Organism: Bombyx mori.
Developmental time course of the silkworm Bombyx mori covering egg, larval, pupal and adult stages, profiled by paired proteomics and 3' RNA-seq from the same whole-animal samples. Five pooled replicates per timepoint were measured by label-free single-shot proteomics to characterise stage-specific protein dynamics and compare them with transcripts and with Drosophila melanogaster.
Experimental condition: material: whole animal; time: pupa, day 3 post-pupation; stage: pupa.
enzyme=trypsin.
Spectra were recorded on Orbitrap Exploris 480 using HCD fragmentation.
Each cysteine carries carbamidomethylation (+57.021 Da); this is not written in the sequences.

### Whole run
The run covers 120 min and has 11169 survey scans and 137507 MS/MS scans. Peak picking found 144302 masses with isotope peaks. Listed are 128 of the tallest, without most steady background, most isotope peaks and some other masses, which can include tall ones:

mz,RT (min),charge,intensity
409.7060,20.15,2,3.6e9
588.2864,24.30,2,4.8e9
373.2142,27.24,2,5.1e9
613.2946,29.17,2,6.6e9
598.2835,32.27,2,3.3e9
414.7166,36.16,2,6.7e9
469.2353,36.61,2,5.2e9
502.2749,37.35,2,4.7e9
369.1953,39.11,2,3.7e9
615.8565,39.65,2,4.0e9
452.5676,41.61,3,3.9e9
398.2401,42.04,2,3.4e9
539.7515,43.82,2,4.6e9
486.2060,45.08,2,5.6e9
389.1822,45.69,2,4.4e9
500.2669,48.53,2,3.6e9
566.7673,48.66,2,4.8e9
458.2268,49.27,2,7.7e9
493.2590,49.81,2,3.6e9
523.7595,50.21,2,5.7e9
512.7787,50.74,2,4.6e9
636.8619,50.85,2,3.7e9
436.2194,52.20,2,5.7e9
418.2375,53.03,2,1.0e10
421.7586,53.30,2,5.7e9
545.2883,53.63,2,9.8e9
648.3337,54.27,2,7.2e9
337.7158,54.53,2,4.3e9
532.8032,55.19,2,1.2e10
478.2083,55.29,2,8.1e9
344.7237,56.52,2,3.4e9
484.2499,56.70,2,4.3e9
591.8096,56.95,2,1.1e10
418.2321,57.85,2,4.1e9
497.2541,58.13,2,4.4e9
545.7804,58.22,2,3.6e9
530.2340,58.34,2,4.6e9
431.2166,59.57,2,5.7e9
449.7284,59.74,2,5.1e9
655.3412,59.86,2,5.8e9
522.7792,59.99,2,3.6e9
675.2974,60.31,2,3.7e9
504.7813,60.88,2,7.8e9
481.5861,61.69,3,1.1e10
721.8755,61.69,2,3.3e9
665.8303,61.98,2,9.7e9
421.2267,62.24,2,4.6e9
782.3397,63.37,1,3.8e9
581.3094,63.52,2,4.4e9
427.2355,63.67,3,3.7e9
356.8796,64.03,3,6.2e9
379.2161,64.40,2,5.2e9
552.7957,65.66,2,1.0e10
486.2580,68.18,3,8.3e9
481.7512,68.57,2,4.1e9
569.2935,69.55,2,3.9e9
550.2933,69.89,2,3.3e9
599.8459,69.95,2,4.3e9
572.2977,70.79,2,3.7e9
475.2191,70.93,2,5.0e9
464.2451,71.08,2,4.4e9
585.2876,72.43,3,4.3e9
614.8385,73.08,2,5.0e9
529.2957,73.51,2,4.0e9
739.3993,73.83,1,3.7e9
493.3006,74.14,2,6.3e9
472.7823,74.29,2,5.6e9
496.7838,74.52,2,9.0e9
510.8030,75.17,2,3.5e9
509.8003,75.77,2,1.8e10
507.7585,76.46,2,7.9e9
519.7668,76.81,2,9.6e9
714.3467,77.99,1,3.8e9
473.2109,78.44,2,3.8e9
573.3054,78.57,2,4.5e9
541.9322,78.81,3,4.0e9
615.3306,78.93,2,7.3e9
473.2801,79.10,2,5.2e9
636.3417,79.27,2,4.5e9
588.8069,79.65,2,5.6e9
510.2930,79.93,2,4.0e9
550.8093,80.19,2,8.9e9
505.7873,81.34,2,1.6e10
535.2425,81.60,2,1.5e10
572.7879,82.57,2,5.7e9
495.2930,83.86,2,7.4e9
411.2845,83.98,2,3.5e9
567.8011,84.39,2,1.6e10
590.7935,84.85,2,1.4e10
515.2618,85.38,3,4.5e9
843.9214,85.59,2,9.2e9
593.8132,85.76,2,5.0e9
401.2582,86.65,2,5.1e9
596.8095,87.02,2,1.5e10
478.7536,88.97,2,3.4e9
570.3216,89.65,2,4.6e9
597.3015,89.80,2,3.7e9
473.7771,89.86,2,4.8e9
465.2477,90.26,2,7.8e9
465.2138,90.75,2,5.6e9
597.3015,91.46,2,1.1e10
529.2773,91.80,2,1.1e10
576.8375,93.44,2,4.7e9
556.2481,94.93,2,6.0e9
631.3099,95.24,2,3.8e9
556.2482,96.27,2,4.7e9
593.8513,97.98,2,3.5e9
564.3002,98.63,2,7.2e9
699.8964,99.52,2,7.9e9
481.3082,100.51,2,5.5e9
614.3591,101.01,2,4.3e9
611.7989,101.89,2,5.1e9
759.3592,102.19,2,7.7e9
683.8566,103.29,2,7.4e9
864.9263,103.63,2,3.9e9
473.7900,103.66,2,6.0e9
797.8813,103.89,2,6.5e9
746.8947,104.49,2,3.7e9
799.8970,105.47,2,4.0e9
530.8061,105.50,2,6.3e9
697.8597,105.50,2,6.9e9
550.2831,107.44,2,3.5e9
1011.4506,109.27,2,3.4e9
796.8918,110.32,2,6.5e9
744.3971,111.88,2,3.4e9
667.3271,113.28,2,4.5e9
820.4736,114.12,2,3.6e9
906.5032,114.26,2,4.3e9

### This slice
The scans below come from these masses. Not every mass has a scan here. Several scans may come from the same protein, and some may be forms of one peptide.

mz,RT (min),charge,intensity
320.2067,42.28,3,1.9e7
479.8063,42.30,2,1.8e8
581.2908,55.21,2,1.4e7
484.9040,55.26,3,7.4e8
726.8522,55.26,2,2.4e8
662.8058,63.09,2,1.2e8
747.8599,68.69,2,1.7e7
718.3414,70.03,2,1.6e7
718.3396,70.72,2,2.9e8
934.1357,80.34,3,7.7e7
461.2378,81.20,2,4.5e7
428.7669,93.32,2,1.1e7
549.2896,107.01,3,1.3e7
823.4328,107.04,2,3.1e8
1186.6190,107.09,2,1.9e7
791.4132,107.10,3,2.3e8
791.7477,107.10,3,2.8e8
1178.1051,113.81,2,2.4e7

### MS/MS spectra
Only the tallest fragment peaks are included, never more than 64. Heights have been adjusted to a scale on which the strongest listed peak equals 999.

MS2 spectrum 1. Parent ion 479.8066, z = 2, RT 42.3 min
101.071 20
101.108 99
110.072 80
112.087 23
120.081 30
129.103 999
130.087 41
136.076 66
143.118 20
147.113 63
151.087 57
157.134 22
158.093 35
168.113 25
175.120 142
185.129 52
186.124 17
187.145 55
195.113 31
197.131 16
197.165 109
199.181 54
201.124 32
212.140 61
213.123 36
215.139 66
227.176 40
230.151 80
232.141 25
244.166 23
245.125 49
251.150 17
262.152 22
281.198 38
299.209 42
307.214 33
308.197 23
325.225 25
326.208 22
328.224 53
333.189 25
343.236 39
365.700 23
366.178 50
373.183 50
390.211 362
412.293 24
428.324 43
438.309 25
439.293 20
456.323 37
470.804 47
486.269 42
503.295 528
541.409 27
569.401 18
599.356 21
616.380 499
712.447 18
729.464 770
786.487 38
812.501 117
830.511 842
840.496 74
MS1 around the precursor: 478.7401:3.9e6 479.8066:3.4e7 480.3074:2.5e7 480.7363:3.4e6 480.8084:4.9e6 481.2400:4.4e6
Putative IDs:
  KTLLIGASR	0.99
Source protein: Peptidase C1A papain C-terminal domain-containing protein (A0A8R1WHM5)
Assigned peaks:
101.108  a1
112.087  immonium R-NH3
158.093  y1-NH3
175.120  y1
187.145  internal TL-CO
199.181  internal LL-CO
212.140  b2-H2O
213.123  b2-NH3
215.139  internal TL
227.176  internal LL
230.151  b2
245.125  y2-NH3
262.152  y2
325.225  b3-H2O
326.208  b3-NH3
328.224  internal TLL
333.189  y3
343.236  b3
373.183  y4-NH3
390.211  y4
428.324  a4
438.309  b4-H2O
439.293  b4-NH3
456.323  b4
470.804  prec-H2O 2+
486.269  y5-NH3
503.295  y5
541.409  a5
569.401  b5
599.356  y6-NH3
616.380  y6
729.464  y7
812.501  y8-H2O
830.511  y8

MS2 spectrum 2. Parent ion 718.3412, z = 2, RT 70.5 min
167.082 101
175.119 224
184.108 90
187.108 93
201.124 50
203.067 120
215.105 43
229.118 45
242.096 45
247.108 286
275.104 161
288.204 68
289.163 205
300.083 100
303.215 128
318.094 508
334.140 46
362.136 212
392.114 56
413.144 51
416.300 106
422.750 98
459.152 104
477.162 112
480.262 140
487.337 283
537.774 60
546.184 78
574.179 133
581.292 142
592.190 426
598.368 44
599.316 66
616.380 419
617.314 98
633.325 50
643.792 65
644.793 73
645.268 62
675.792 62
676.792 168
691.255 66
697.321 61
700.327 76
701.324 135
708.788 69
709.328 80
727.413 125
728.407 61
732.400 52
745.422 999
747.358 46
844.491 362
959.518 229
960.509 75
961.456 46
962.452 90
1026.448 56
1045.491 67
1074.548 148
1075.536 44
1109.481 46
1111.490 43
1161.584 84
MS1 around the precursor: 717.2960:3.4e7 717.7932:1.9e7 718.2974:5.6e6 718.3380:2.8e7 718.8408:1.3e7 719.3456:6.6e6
Putative IDs:
  [Gln->pyro-Glu]-QYSDDVEEALRK	0.99
Source protein: Peptidase C1A papain C-terminal domain-containing protein (A0A8R1WHM5)
Assigned peaks:
187.108  internal DV-CO
201.124  internal VE-CO
203.067  internal SD
215.105  internal DV
229.118  internal VE
247.108  a2
275.104  b2
300.083  internal SDD-H2O
303.215  y2
318.094  internal SDD
334.140  a3
362.136  b3
416.300  y3
422.750  y7 2+
459.152  b4-H2O
477.162  b4
480.262  y8 2+
487.337  y4
537.774  y9 2+
574.179  b5-H2O
581.292  y10 2+
592.190  b5
598.368  y5-H2O
616.380  y5
691.255  b6
709.328  prec-H2O 2+
727.413  y6-H2O
745.422  y6
844.491  y7
959.518  y8
1074.548  y9
1161.584  y10

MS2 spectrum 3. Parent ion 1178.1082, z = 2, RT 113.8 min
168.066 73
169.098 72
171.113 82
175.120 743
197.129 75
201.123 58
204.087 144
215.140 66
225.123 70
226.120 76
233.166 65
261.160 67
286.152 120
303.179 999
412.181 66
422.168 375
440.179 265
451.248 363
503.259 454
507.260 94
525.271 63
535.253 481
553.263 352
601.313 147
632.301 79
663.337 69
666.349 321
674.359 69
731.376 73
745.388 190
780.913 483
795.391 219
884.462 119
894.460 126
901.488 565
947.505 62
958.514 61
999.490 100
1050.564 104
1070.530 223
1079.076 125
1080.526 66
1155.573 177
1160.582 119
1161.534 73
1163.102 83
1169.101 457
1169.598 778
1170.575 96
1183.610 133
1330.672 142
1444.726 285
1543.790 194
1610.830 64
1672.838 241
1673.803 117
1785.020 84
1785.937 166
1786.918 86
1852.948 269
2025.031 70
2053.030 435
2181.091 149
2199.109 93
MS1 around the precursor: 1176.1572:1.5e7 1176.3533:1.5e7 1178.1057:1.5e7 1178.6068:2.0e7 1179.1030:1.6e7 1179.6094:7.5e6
Putative IDs:
  [Gln->pyro-Glu]-QSGPSLLEVNFLADRLEAEQR	0.99
Source protein: Peptidase C1A papain C-terminal domain-containing protein (A0A8R1WHM5)
Assigned peaks:
175.120  y1
201.123  internal SL
233.166  internal FL-CO
261.160  internal FL
286.152  y2-NH3
303.179  y2
412.181  a5
422.168  b5-H2O
440.179  b5
503.259  y4
525.271  a6
535.253  b6-H2O
553.263  b6
632.301  y5
666.349  b7
674.359  y11 2+
731.376  y12 2+
745.388  y6
780.913  y13 2+
795.391  b8
884.462  y7-NH3
894.460  b9
901.488  y7
958.514  y16 2+
999.490  y8-NH3
1050.564  y18 2+
1070.530  y9-NH3
1079.076  y19 2+
1155.573  b11
1169.101  prec-H2O 2+
1169.598  prec-NH3 2+
1183.610  y10-NH3
1330.672  y11-NH3
1444.726  y12-NH3
1543.790  y13-NH3
1610.830  b15
1672.838  y14-NH3
1852.948  b17
2025.031  a19
2053.030  b19
2181.091  b20

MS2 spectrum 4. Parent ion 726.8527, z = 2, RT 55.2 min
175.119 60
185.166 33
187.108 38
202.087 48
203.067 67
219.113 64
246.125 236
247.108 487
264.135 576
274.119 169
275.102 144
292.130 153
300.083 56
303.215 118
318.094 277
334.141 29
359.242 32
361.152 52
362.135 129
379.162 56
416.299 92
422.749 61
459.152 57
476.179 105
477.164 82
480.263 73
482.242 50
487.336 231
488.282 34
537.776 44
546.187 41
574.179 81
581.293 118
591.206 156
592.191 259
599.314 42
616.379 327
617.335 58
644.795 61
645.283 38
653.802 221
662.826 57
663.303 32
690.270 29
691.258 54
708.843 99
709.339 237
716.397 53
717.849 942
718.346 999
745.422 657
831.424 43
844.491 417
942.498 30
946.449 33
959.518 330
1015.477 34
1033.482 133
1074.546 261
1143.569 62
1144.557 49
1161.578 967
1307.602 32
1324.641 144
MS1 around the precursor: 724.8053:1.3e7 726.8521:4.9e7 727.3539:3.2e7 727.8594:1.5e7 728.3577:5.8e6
Compared with scan 2, this peptide measures about 17.02 Da heavier. Recurring here: scan 2's y7, y7 2+, y8, y8 2+, y9, y9 2+, y10 and y10 2+. Moved by the same mass: scan 2's b2 to 292.130, b3 to 379.162.
Putative IDs:
  QYSDDVEEALRK	0.99
Source protein: Peptidase C1A papain C-terminal domain-containing protein (A0A8R1WHM5)
Assigned peaks:
203.067  internal SD
264.135  a2
274.119  b2-H2O
275.102  b2-NH3
292.130  b2
300.083  internal SDD-H2O
303.215  y2
318.094  internal SDD
361.152  b3-H2O
362.135  b3-NH3
379.162  b3
416.299  y3
422.749  y7 2+
476.179  b4-H2O
477.164  b4-NH3
480.263  y8 2+
487.336  y4
537.776  y9 2+
581.293  y10 2+
591.206  b5-H2O
592.191  b5-NH3
616.379  y5
644.795  b11-H2O 2+
645.283  b11-NH3 2+
653.802  b11 2+
662.826  y11 2+
690.270  b6-H2O
691.258  b6-NH3
717.849  prec-H2O 2+
718.346  prec-NH3 2+
745.422  y6
844.491  y7
942.498  y8-NH3
959.518  y8
1074.546  y9
1143.569  y10-H2O
1144.557  y10-NH3
1161.578  y10
1324.641  y11

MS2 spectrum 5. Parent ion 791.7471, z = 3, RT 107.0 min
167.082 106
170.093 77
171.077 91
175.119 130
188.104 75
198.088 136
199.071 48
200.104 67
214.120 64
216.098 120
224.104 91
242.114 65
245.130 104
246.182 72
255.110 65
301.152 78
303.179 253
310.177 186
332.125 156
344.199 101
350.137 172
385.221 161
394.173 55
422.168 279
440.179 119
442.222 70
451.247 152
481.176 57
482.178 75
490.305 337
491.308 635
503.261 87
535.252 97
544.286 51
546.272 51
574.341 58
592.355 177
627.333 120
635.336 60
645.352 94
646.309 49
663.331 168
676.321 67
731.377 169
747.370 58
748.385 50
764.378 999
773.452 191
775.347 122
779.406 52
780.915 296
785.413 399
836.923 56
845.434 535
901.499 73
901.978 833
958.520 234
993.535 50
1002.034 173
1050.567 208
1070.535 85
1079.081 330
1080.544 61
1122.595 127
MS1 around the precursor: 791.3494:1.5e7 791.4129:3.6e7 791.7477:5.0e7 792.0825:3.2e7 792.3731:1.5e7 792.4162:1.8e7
Putative IDs:
  QSGPSLLEVNFLADRLEAEQR at M+1	0.99
Source protein: Peptidase C1A papain C-terminal domain-containing protein (A0A8R1WHM5)
Assigned peaks:
175.119  y1
188.104  a2
198.088  b2-H2O
199.071  b2-NH3
214.120  internal VN
216.098  b2
224.104  internal SGP-H2O
242.114  internal SGP
255.110  b3-H2O
303.179  y2
385.221  internal DRL
440.179  b5-NH3
451.247  y7 2+
503.261  y4
544.286  y9 2+
731.377  y12 2+
780.915  y13 2+
785.413  prec-H2O 3+
836.923  y14-NH3 2+
845.434  y14 2+
901.499  y7
901.978  y15 2+
958.520  y16 2+
993.535  y17-NH3 2+
1002.034  y17 2+
1050.567  y18 2+
1070.535  y9-NH3
1079.081  y19 2+
1122.595  y20 2+

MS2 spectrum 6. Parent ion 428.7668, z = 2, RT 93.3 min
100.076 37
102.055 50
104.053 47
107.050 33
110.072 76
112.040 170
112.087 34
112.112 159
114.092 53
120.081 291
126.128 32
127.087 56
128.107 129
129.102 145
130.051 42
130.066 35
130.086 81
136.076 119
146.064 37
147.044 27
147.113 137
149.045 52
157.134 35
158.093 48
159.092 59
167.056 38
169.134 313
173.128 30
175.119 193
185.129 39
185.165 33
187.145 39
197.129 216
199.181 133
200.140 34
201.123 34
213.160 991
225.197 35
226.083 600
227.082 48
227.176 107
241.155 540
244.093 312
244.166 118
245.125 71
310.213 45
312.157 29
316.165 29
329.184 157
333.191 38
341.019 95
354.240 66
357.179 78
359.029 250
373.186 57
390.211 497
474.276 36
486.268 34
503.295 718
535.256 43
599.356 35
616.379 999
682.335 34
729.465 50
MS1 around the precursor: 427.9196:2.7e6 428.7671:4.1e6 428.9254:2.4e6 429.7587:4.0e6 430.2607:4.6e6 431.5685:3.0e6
Against scan 1, this peptide measures about 102.08 Da lighter. Recurring here: scan 1's y1, y3, y4, y5, y6 and y7. Moved by the same mass: scan 1's b3 to 241.155 (b2 here), b4 to 354.240 (b3 here).
Putative IDs:
  [Delta:H(2)C(2)]-TLLIGASR	0.85
Source protein: Peptidase C1A papain C-terminal domain-containing protein (A0A8R1WHM5)
Assigned peaks:
100.076  a1
112.087  immonium R-NH3
158.093  y1-NH3
175.119  y1
199.181  internal LL-CO
213.160  a2
227.176  internal LL
241.155  b2
245.125  y2-NH3
316.165  y3-NH3
329.184  internal IGAS
333.191  y3
354.240  b3
373.186  y4-NH3
390.211  y4
486.268  y5-NH3
503.295  y5
599.356  y6-NH3
616.379  y6
729.465  y7

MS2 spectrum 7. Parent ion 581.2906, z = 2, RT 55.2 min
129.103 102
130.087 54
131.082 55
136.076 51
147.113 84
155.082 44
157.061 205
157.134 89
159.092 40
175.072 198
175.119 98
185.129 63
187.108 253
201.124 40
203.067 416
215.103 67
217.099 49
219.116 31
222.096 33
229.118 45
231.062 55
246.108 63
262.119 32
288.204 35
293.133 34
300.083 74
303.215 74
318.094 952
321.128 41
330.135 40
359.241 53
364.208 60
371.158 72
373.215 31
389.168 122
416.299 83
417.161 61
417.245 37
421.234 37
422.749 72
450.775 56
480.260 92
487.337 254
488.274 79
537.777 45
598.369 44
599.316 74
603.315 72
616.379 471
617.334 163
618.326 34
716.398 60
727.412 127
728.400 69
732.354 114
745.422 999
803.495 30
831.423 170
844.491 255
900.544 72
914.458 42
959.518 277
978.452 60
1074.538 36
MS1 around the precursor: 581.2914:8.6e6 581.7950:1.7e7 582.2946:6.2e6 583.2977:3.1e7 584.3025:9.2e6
Compared with scan 4, this peptide measures about 291.12 Da lighter. Shared peaks include scan 4's y5, y6, y7, y7 2+, y8, y8 2+, y9 and y9 2+.
Putative IDs:
  SDDVEEALRK	0.99
Source protein: Peptidase C1A papain C-terminal domain-containing protein (A0A8R1WHM5)
Assigned peaks:
129.103  y1-H2O
130.087  y1-NH3
147.113  y1
157.134  internal AL-CO
175.072  a2
185.129  internal AL
187.108  internal DV-CO
201.124  internal VE-CO
203.067  b2
215.103  internal DV
229.118  internal VE
231.062  internal DD
300.083  b3-H2O
303.215  y2
318.094  b3
364.208  y6-H2O 2+
373.215  y6 2+
389.168  a4
416.299  y3
417.161  b4
422.749  y7 2+
480.260  y8 2+
487.337  y4
537.777  y9 2+
598.369  y5-H2O
616.379  y5
727.412  y6-H2O
728.400  y6-NH3
745.422  y6
844.491  y7
959.518  y8
1074.538  y9

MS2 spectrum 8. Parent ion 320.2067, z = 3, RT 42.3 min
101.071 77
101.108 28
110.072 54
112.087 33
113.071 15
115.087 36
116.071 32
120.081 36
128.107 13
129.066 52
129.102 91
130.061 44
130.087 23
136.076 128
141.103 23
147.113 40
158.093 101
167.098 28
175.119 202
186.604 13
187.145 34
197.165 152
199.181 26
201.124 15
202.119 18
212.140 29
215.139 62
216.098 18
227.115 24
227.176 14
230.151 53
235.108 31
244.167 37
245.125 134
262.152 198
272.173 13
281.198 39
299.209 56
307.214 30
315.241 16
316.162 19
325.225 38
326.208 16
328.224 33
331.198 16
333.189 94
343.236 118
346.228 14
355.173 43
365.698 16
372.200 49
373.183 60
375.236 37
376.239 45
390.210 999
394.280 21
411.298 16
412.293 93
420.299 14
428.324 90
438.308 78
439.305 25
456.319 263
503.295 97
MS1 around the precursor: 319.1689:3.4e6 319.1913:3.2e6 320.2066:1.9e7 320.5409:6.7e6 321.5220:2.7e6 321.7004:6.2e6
The same neutral mass as scan 1, in a different charge state and at about the same time. Shared peaks include that scan's b2, b3, b4, y1, y2, y3, y4 and y5.
Putative IDs:
  KTLLIGASR	0.99
Source protein: Peptidase C1A papain C-terminal domain-containing protein (A0A8R1WHM5)
Assigned peaks:
101.071  internal GA-CO
101.108  a1
112.087  immonium R-NH3
129.066  internal GA
158.093  y1-NH3
167.098  y3 2+
175.119  y1
186.604  y4-H2O 2+
187.145  internal TL-CO
199.181  internal LL-CO
212.140  b2-H2O
215.139  internal TL
216.098  internal GAS
227.176  internal LL
230.151  b2
245.125  y2-NH3
262.152  y2
315.241  a3
316.162  y3-NH3
325.225  b3-H2O
326.208  b3-NH3
328.224  internal TLL
333.189  y3
343.236  b3
372.200  y4-H2O
373.183  y4-NH3
390.210  y4
428.324  a4
438.308  b4-H2O
456.319  b4
503.295  y5

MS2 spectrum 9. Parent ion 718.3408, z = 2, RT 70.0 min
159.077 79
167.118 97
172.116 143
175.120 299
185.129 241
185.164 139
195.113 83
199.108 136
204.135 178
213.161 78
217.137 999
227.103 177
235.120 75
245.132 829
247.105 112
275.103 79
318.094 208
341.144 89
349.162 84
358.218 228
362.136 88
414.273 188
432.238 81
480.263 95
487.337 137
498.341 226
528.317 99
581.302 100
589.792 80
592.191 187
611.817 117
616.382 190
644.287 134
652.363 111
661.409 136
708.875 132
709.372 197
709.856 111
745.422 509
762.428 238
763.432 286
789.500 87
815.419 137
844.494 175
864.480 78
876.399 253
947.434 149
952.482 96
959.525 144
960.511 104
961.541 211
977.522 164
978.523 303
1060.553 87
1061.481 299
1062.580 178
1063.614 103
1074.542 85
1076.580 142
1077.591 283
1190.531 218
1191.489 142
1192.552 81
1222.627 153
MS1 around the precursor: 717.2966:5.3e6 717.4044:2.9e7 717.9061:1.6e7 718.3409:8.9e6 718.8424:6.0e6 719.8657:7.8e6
The same precursor as scan 2. Recurring here: scan 2's b5, y4, y5, y6, y7, y8, y8 2+ and y9.
Putative IDs:
  [Gln->pyro-Glu]-QYSDDVEEALRK	0.99
Source protein: Peptidase C1A papain C-terminal domain-containing protein (A0A8R1WHM5)
Assigned peaks:
275.103  b2
362.136  b3
480.263  y8 2+
487.337  y4
592.191  b5
616.382  y5
745.422  y6
844.494  y7
959.525  y8
1074.542  y9

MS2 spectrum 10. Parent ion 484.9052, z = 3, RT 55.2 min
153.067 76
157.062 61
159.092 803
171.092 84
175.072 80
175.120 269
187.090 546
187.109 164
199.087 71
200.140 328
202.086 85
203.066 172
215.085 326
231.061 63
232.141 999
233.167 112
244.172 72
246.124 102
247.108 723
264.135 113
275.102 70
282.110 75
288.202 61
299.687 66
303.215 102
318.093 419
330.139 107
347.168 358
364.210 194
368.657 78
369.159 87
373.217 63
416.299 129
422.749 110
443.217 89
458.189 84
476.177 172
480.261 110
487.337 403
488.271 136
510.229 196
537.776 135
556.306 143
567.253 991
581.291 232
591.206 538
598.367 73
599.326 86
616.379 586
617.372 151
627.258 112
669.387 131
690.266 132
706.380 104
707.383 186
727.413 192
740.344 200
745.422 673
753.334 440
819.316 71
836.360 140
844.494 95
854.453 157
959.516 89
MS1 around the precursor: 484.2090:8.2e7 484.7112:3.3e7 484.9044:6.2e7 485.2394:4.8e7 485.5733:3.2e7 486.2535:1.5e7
The same neutral mass as scan 4, in a different charge state and at about the same time. The peaks in common include that scan's y5, y6, y7, y7 2+, y8, y8 2+, y9 2+ and y10 2+.
Putative IDs:
  QYSDDVEEALRK	0.99
Source protein: Peptidase C1A papain C-terminal domain-containing protein (A0A8R1WHM5)
Assigned peaks:
200.140  y3-NH3 2+
244.172  y4 2+
264.135  a2
275.102  b2-NH3
299.687  y5-H2O 2+
303.215  y2
318.093  internal SDD
364.210  y6-H2O 2+
373.217  y6 2+
416.299  y3
422.749  y7 2+
443.217  internal EEAL
476.177  b4-H2O
480.261  y8 2+
487.337  y4
537.776  y9 2+
581.291  y10 2+
591.206  b5-H2O
598.367  y5-H2O
616.379  y5
727.413  y6-H2O
745.422  y6
819.316  b7-H2O
844.494  y7
959.516  y8

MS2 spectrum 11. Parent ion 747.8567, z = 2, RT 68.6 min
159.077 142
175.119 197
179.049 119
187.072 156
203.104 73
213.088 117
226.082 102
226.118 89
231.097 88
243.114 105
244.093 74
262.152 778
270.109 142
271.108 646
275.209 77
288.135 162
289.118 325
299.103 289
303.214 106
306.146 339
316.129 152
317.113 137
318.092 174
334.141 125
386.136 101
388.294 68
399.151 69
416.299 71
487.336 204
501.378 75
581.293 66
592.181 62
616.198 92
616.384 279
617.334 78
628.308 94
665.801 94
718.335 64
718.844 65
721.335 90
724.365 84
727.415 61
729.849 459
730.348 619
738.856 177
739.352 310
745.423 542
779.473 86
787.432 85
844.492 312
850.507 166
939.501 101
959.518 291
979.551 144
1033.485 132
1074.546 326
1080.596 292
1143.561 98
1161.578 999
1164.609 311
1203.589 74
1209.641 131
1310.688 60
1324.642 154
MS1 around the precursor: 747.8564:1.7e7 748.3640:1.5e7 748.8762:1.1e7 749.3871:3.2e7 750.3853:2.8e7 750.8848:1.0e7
Against scan 10, the neutral mass is about 42.01 Da heavier. Recurring here: scan 10's y2, y3, y4, y5, y6, y7, y8 and y10 2+.
Putative IDs:
  [Acetyl]-QYSDDVEEALRK	0.75
Source protein: Peptidase C1A papain C-terminal domain-containing protein (A0A8R1WHM5), if the peptide is right
Assigned peaks:
303.214  y2
306.146  a2
316.129  b2-H2O
317.113  b2-NH3
318.092  internal SDD
334.141  b2
416.299  y3
487.336  y4
581.293  y10 2+
616.384  y5
665.801  b11-H2O 2+
727.415  y6-H2O
738.856  prec-H2O 2+
739.352  prec-NH3 2+
745.423  y6
844.492  y7
959.518  y8
1074.546  y9
1143.561  y10-H2O
1161.578  y10
1324.642  y11

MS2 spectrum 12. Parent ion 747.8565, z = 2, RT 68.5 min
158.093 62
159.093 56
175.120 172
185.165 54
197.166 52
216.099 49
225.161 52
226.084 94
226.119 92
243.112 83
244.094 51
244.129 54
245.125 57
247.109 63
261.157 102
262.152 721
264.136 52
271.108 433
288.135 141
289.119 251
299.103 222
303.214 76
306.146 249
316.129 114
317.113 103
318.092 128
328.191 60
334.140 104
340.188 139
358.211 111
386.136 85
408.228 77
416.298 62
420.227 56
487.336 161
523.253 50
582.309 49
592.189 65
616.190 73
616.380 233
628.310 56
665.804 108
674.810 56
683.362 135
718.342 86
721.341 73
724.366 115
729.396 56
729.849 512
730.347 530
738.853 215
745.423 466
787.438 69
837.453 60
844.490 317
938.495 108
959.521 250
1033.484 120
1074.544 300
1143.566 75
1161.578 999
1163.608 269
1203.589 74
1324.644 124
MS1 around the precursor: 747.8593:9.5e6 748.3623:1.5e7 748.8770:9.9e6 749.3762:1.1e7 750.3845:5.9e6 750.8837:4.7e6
Against scan 10, the neutral mass is about 42.00 Da heavier. The peaks in common include that scan's y2, y3, y4, y5, y6, y7 and y8.
Putative IDs:
  [Acetyl]-QYSDDVEEALRK	0.80
Source protein: Peptidase C1A papain C-terminal domain-containing protein (A0A8R1WHM5), if the peptide is right
Assigned peaks:
303.214  y2
306.146  a2
316.129  b2-H2O
317.113  b2-NH3
318.092  internal SDD
334.140  b2
416.298  y3
487.336  y4
616.380  y5
665.804  b11-H2O 2+
674.810  b11 2+
738.853  prec-H2O 2+
745.423  y6
844.490  y7
959.521  y8
1074.544  y9
1143.566  y10-H2O
1161.578  y10
1324.644  y11

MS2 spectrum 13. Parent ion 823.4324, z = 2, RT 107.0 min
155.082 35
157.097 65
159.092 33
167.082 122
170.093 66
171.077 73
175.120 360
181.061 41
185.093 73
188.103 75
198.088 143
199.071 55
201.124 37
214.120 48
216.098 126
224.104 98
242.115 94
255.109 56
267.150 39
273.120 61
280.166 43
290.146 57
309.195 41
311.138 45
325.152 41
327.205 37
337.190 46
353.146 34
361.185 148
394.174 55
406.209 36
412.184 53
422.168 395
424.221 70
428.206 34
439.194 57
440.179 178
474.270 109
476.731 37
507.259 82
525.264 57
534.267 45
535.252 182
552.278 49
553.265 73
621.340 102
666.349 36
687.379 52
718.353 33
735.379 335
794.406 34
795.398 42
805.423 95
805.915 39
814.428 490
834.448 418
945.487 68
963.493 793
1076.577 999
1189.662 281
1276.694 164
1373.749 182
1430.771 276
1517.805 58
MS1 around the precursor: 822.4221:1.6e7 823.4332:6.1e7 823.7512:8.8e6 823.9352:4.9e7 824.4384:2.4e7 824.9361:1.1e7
Putative IDs:
  QSGPSLLEVNFLADR	0.99
Source protein: Peptidase C1A papain C-terminal domain-containing protein (A0A8R1WHM5)
Assigned peaks:
155.082  internal GP
157.097  internal PS-CO
167.082  internal PS-H2O
175.120  y1
185.093  internal PS
188.103  a2
198.088  b2-H2O
199.071  b2-NH3
201.124  internal SL
214.120  internal VN
216.098  b2
224.104  internal SGP-H2O
242.115  internal SGP
255.109  b3-H2O
273.120  b3
290.146  y2
353.146  b4-NH3
361.185  y3
439.194  b5-H2O
440.179  b5-NH3
474.270  y4
552.278  b6-H2O
553.265  b6-NH3
621.340  y5
666.349  b7-NH3
687.379  y12 2+
718.353  y6-NH3
735.379  y6
794.406  b8-H2O
795.398  b8-NH3
814.428  prec-H2O 2+
834.448  y7
945.487  y8-H2O
963.493  y8
1076.577  y9
1189.662  y10
1276.694  y11
1373.749  y12
1430.771  y13
1517.805  y14

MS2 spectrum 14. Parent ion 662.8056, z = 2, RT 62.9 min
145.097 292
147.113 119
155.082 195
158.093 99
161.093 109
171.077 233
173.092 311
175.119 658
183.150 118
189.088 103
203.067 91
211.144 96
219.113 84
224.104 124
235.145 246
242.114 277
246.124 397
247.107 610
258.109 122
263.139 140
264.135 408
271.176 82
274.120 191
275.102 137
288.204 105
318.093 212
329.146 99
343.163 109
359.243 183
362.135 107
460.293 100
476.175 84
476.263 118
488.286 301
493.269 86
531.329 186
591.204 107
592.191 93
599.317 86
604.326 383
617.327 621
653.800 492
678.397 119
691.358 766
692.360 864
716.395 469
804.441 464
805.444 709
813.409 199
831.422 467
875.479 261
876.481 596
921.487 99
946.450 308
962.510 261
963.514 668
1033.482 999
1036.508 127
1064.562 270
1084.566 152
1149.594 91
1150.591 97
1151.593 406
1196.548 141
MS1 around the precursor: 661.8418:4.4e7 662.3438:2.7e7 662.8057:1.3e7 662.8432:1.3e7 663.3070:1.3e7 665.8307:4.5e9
Relative to scan 4, the neutral mass is about 128.09 Da lighter. Moved by the same mass: that scan's y2 to 175.119 (y1 here), y3 to 288.204 (y2 here), y4 to 359.243 (y3 here), y5 to 488.286 (y4 here), y6 to 617.327 (y5 here).
Putative IDs:
  QYSDDVEEALR	0.99
Source protein: Peptidase C1A papain C-terminal domain-containing protein (A0A8R1WHM5)
Assigned peaks:
158.093  y1-NH3
175.119  y1
264.135  a2
271.176  y2-NH3
274.120  b2-H2O
275.102  b2-NH3
288.204  y2
318.093  internal SDD
359.243  y3
362.135  b3-NH3
476.175  b4-H2O
488.286  y4
591.204  b5-H2O
592.191  b5-NH3
599.317  y5-H2O
617.327  y5
653.800  prec-H2O 2+
716.395  y6
813.409  y7-H2O
831.422  y7
946.450  y8
1033.482  y9
1196.548  y10
Looks chimeric with: ATSTSALSGAGMLR/2 at m/z 661.84, with b2 173.092, y4 476.263, y6 604.326, y7 691.358, y8 804.441, y9 875.479, y10 962.510, y12 1150.591

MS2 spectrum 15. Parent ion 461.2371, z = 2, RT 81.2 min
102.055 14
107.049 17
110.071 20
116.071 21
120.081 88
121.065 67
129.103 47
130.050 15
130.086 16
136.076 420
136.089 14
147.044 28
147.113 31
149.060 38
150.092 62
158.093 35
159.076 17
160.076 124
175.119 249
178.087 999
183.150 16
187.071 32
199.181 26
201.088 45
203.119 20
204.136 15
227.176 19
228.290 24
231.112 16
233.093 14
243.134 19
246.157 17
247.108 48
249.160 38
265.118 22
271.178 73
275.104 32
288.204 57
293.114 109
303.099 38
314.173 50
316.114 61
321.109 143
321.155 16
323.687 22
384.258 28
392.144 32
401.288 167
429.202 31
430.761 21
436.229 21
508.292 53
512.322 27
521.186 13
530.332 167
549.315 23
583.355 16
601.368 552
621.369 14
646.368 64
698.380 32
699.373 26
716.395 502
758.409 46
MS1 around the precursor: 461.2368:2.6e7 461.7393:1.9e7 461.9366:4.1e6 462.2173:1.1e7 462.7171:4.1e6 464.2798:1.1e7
Putative IDs:
  [Acetyl]-YDAELIR	0.85
Source protein: Peptidase C1A papain C-terminal domain-containing protein (A0A8R1WHM5)
Assigned peaks:
102.055  immonium E
136.076  immonium Y
158.093  y1-NH3
159.076  internal DA-CO
175.119  y1
178.087  a1
187.071  internal DA
199.181  internal LI-CO
201.088  internal AE
227.176  internal LI
243.134  internal EL
271.178  y2-NH3
288.204  y2
293.114  a2
303.099  b2-H2O
314.173  internal AEL
316.114  internal DAE
321.109  b2
384.258  y3-NH3
392.144  b3
401.288  y3
429.202  internal DAEL
512.322  y4-H2O
521.186  b4
530.332  y4
583.355  y5-H2O
601.368  y5
698.380  y6-H2O
699.373  y6-NH3
716.395  y6

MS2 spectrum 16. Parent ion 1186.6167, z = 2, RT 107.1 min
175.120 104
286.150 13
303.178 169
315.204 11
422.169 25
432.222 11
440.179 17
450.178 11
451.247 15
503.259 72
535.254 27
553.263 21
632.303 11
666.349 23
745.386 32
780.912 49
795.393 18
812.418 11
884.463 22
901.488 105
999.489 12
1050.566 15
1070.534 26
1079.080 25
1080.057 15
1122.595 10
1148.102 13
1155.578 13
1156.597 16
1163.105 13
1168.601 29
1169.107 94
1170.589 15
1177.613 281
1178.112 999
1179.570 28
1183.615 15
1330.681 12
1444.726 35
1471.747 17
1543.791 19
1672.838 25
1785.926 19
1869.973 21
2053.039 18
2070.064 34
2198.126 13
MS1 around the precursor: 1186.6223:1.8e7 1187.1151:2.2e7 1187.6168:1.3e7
Compared with scan 3, the neutral mass is about 17.02 Da heavier. The peaks in common include scan 3's y2, y4, y5, y6, y7, y13 2+, y18 2+ and y19 2+. Moved by the same mass: scan 3's b8 to 812.418, b17 to 1869.973, b19 to 2070.064, b20 to 2198.126.
Putative IDs:
  QSGPSLLEVNFLADRLEAEQR	0.99
Source protein: Peptidase C1A papain C-terminal domain-containing protein (A0A8R1WHM5)
Assigned peaks:
175.120  y1
286.150  y2-NH3
303.178  y2
432.222  y3
440.179  b5-NH3
503.259  y4
553.263  b6-NH3
632.303  y5
666.349  b7-NH3
745.386  y6
780.912  y13 2+
795.393  b8-NH3
812.418  b8
884.463  y7-NH3
901.488  y7
999.489  y8-NH3
1050.566  y18 2+
1070.534  y9-NH3
1079.080  y19 2+
1122.595  y20 2+
1155.578  b11-NH3
1177.613  prec-H2O 2+
1178.112  prec-NH3 2+
1183.615  y10-NH3
1330.681  y11-NH3
1444.726  y12-NH3
1471.747  b14
1543.791  y13-NH3
1672.838  y14-NH3
1785.926  y15-NH3
1869.973  b17
2053.039  b19-NH3
2070.064  b19
2198.126  b20

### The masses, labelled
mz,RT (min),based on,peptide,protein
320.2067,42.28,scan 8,KTLLIGASR,Peptidase C1A papain C-terminal domain-containing protein (A0A8R1WHM5)
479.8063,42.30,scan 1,KTLLIGASR,Peptidase C1A papain C-terminal domain-containing protein (A0A8R1WHM5)
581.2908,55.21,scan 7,SDDVEEALRK,Peptidase C1A papain C-terminal domain-containing protein (A0A8R1WHM5)
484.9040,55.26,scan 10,QYSDDVEEALRK,Peptidase C1A papain C-terminal domain-containing protein (A0A8R1WHM5)
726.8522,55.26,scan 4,QYSDDVEEALRK,Peptidase C1A papain C-terminal domain-containing protein (A0A8R1WHM5)
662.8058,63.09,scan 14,QYSDDVEEALR,Peptidase C1A papain C-terminal domain-containing protein (A0A8R1WHM5)
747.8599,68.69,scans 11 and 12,[Acetyl]-QYSDDVEEALRK (uncertain),"Peptidase C1A papain C-terminal domain-containing protein (A0A8R1WHM5), if the peptide is right"
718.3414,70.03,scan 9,[Gln->pyro-Glu]-QYSDDVEEALRK,Peptidase C1A papain C-terminal domain-containing protein (A0A8R1WHM5)
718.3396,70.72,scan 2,[Gln->pyro-Glu]-QYSDDVEEALRK,Peptidase C1A papain C-terminal domain-containing protein (A0A8R1WHM5)
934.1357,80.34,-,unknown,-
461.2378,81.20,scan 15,[Acetyl]-YDAELIR,Peptidase C1A papain C-terminal domain-containing protein (A0A8R1WHM5)
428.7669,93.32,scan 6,[Delta:H(2)C(2)]-TLLIGASR,Peptidase C1A papain C-terminal domain-containing protein (A0A8R1WHM5)
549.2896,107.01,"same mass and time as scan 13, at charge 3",QSGPSLLEVNFLADR,Peptidase C1A papain C-terminal domain-containing protein (A0A8R1WHM5)
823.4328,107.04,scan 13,QSGPSLLEVNFLADR,Peptidase C1A papain C-terminal domain-containing protein (A0A8R1WHM5)
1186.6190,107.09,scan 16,QSGPSLLEVNFLADRLEAEQR,Peptidase C1A papain C-terminal domain-containing protein (A0A8R1WHM5)
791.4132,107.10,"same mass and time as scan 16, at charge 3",QSGPSLLEVNFLADRLEAEQR,Peptidase C1A papain C-terminal domain-containing protein (A0A8R1WHM5)
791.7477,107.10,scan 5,QSGPSLLEVNFLADRLEAEQR at M+1,Peptidase C1A papain C-terminal domain-containing protein (A0A8R1WHM5)
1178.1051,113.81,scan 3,[Gln->pyro-Glu]-QSGPSLLEVNFLADRLEAEQR,Peptidase C1A papain C-terminal domain-containing protein (A0A8R1WHM5)

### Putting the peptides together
- Scans 1, 2, 3, 4, 5, 6, 7, 8, 9, 10, 13, 14, 15 and 16: 8 peptides of Peptidase C1A papain C-terminal domain-containing protein (A0A8R1WHM5). These scans cover residues 464-470, 478-497 and 505-525 of its 820 residues. Scans 11 and 12 may belong here too.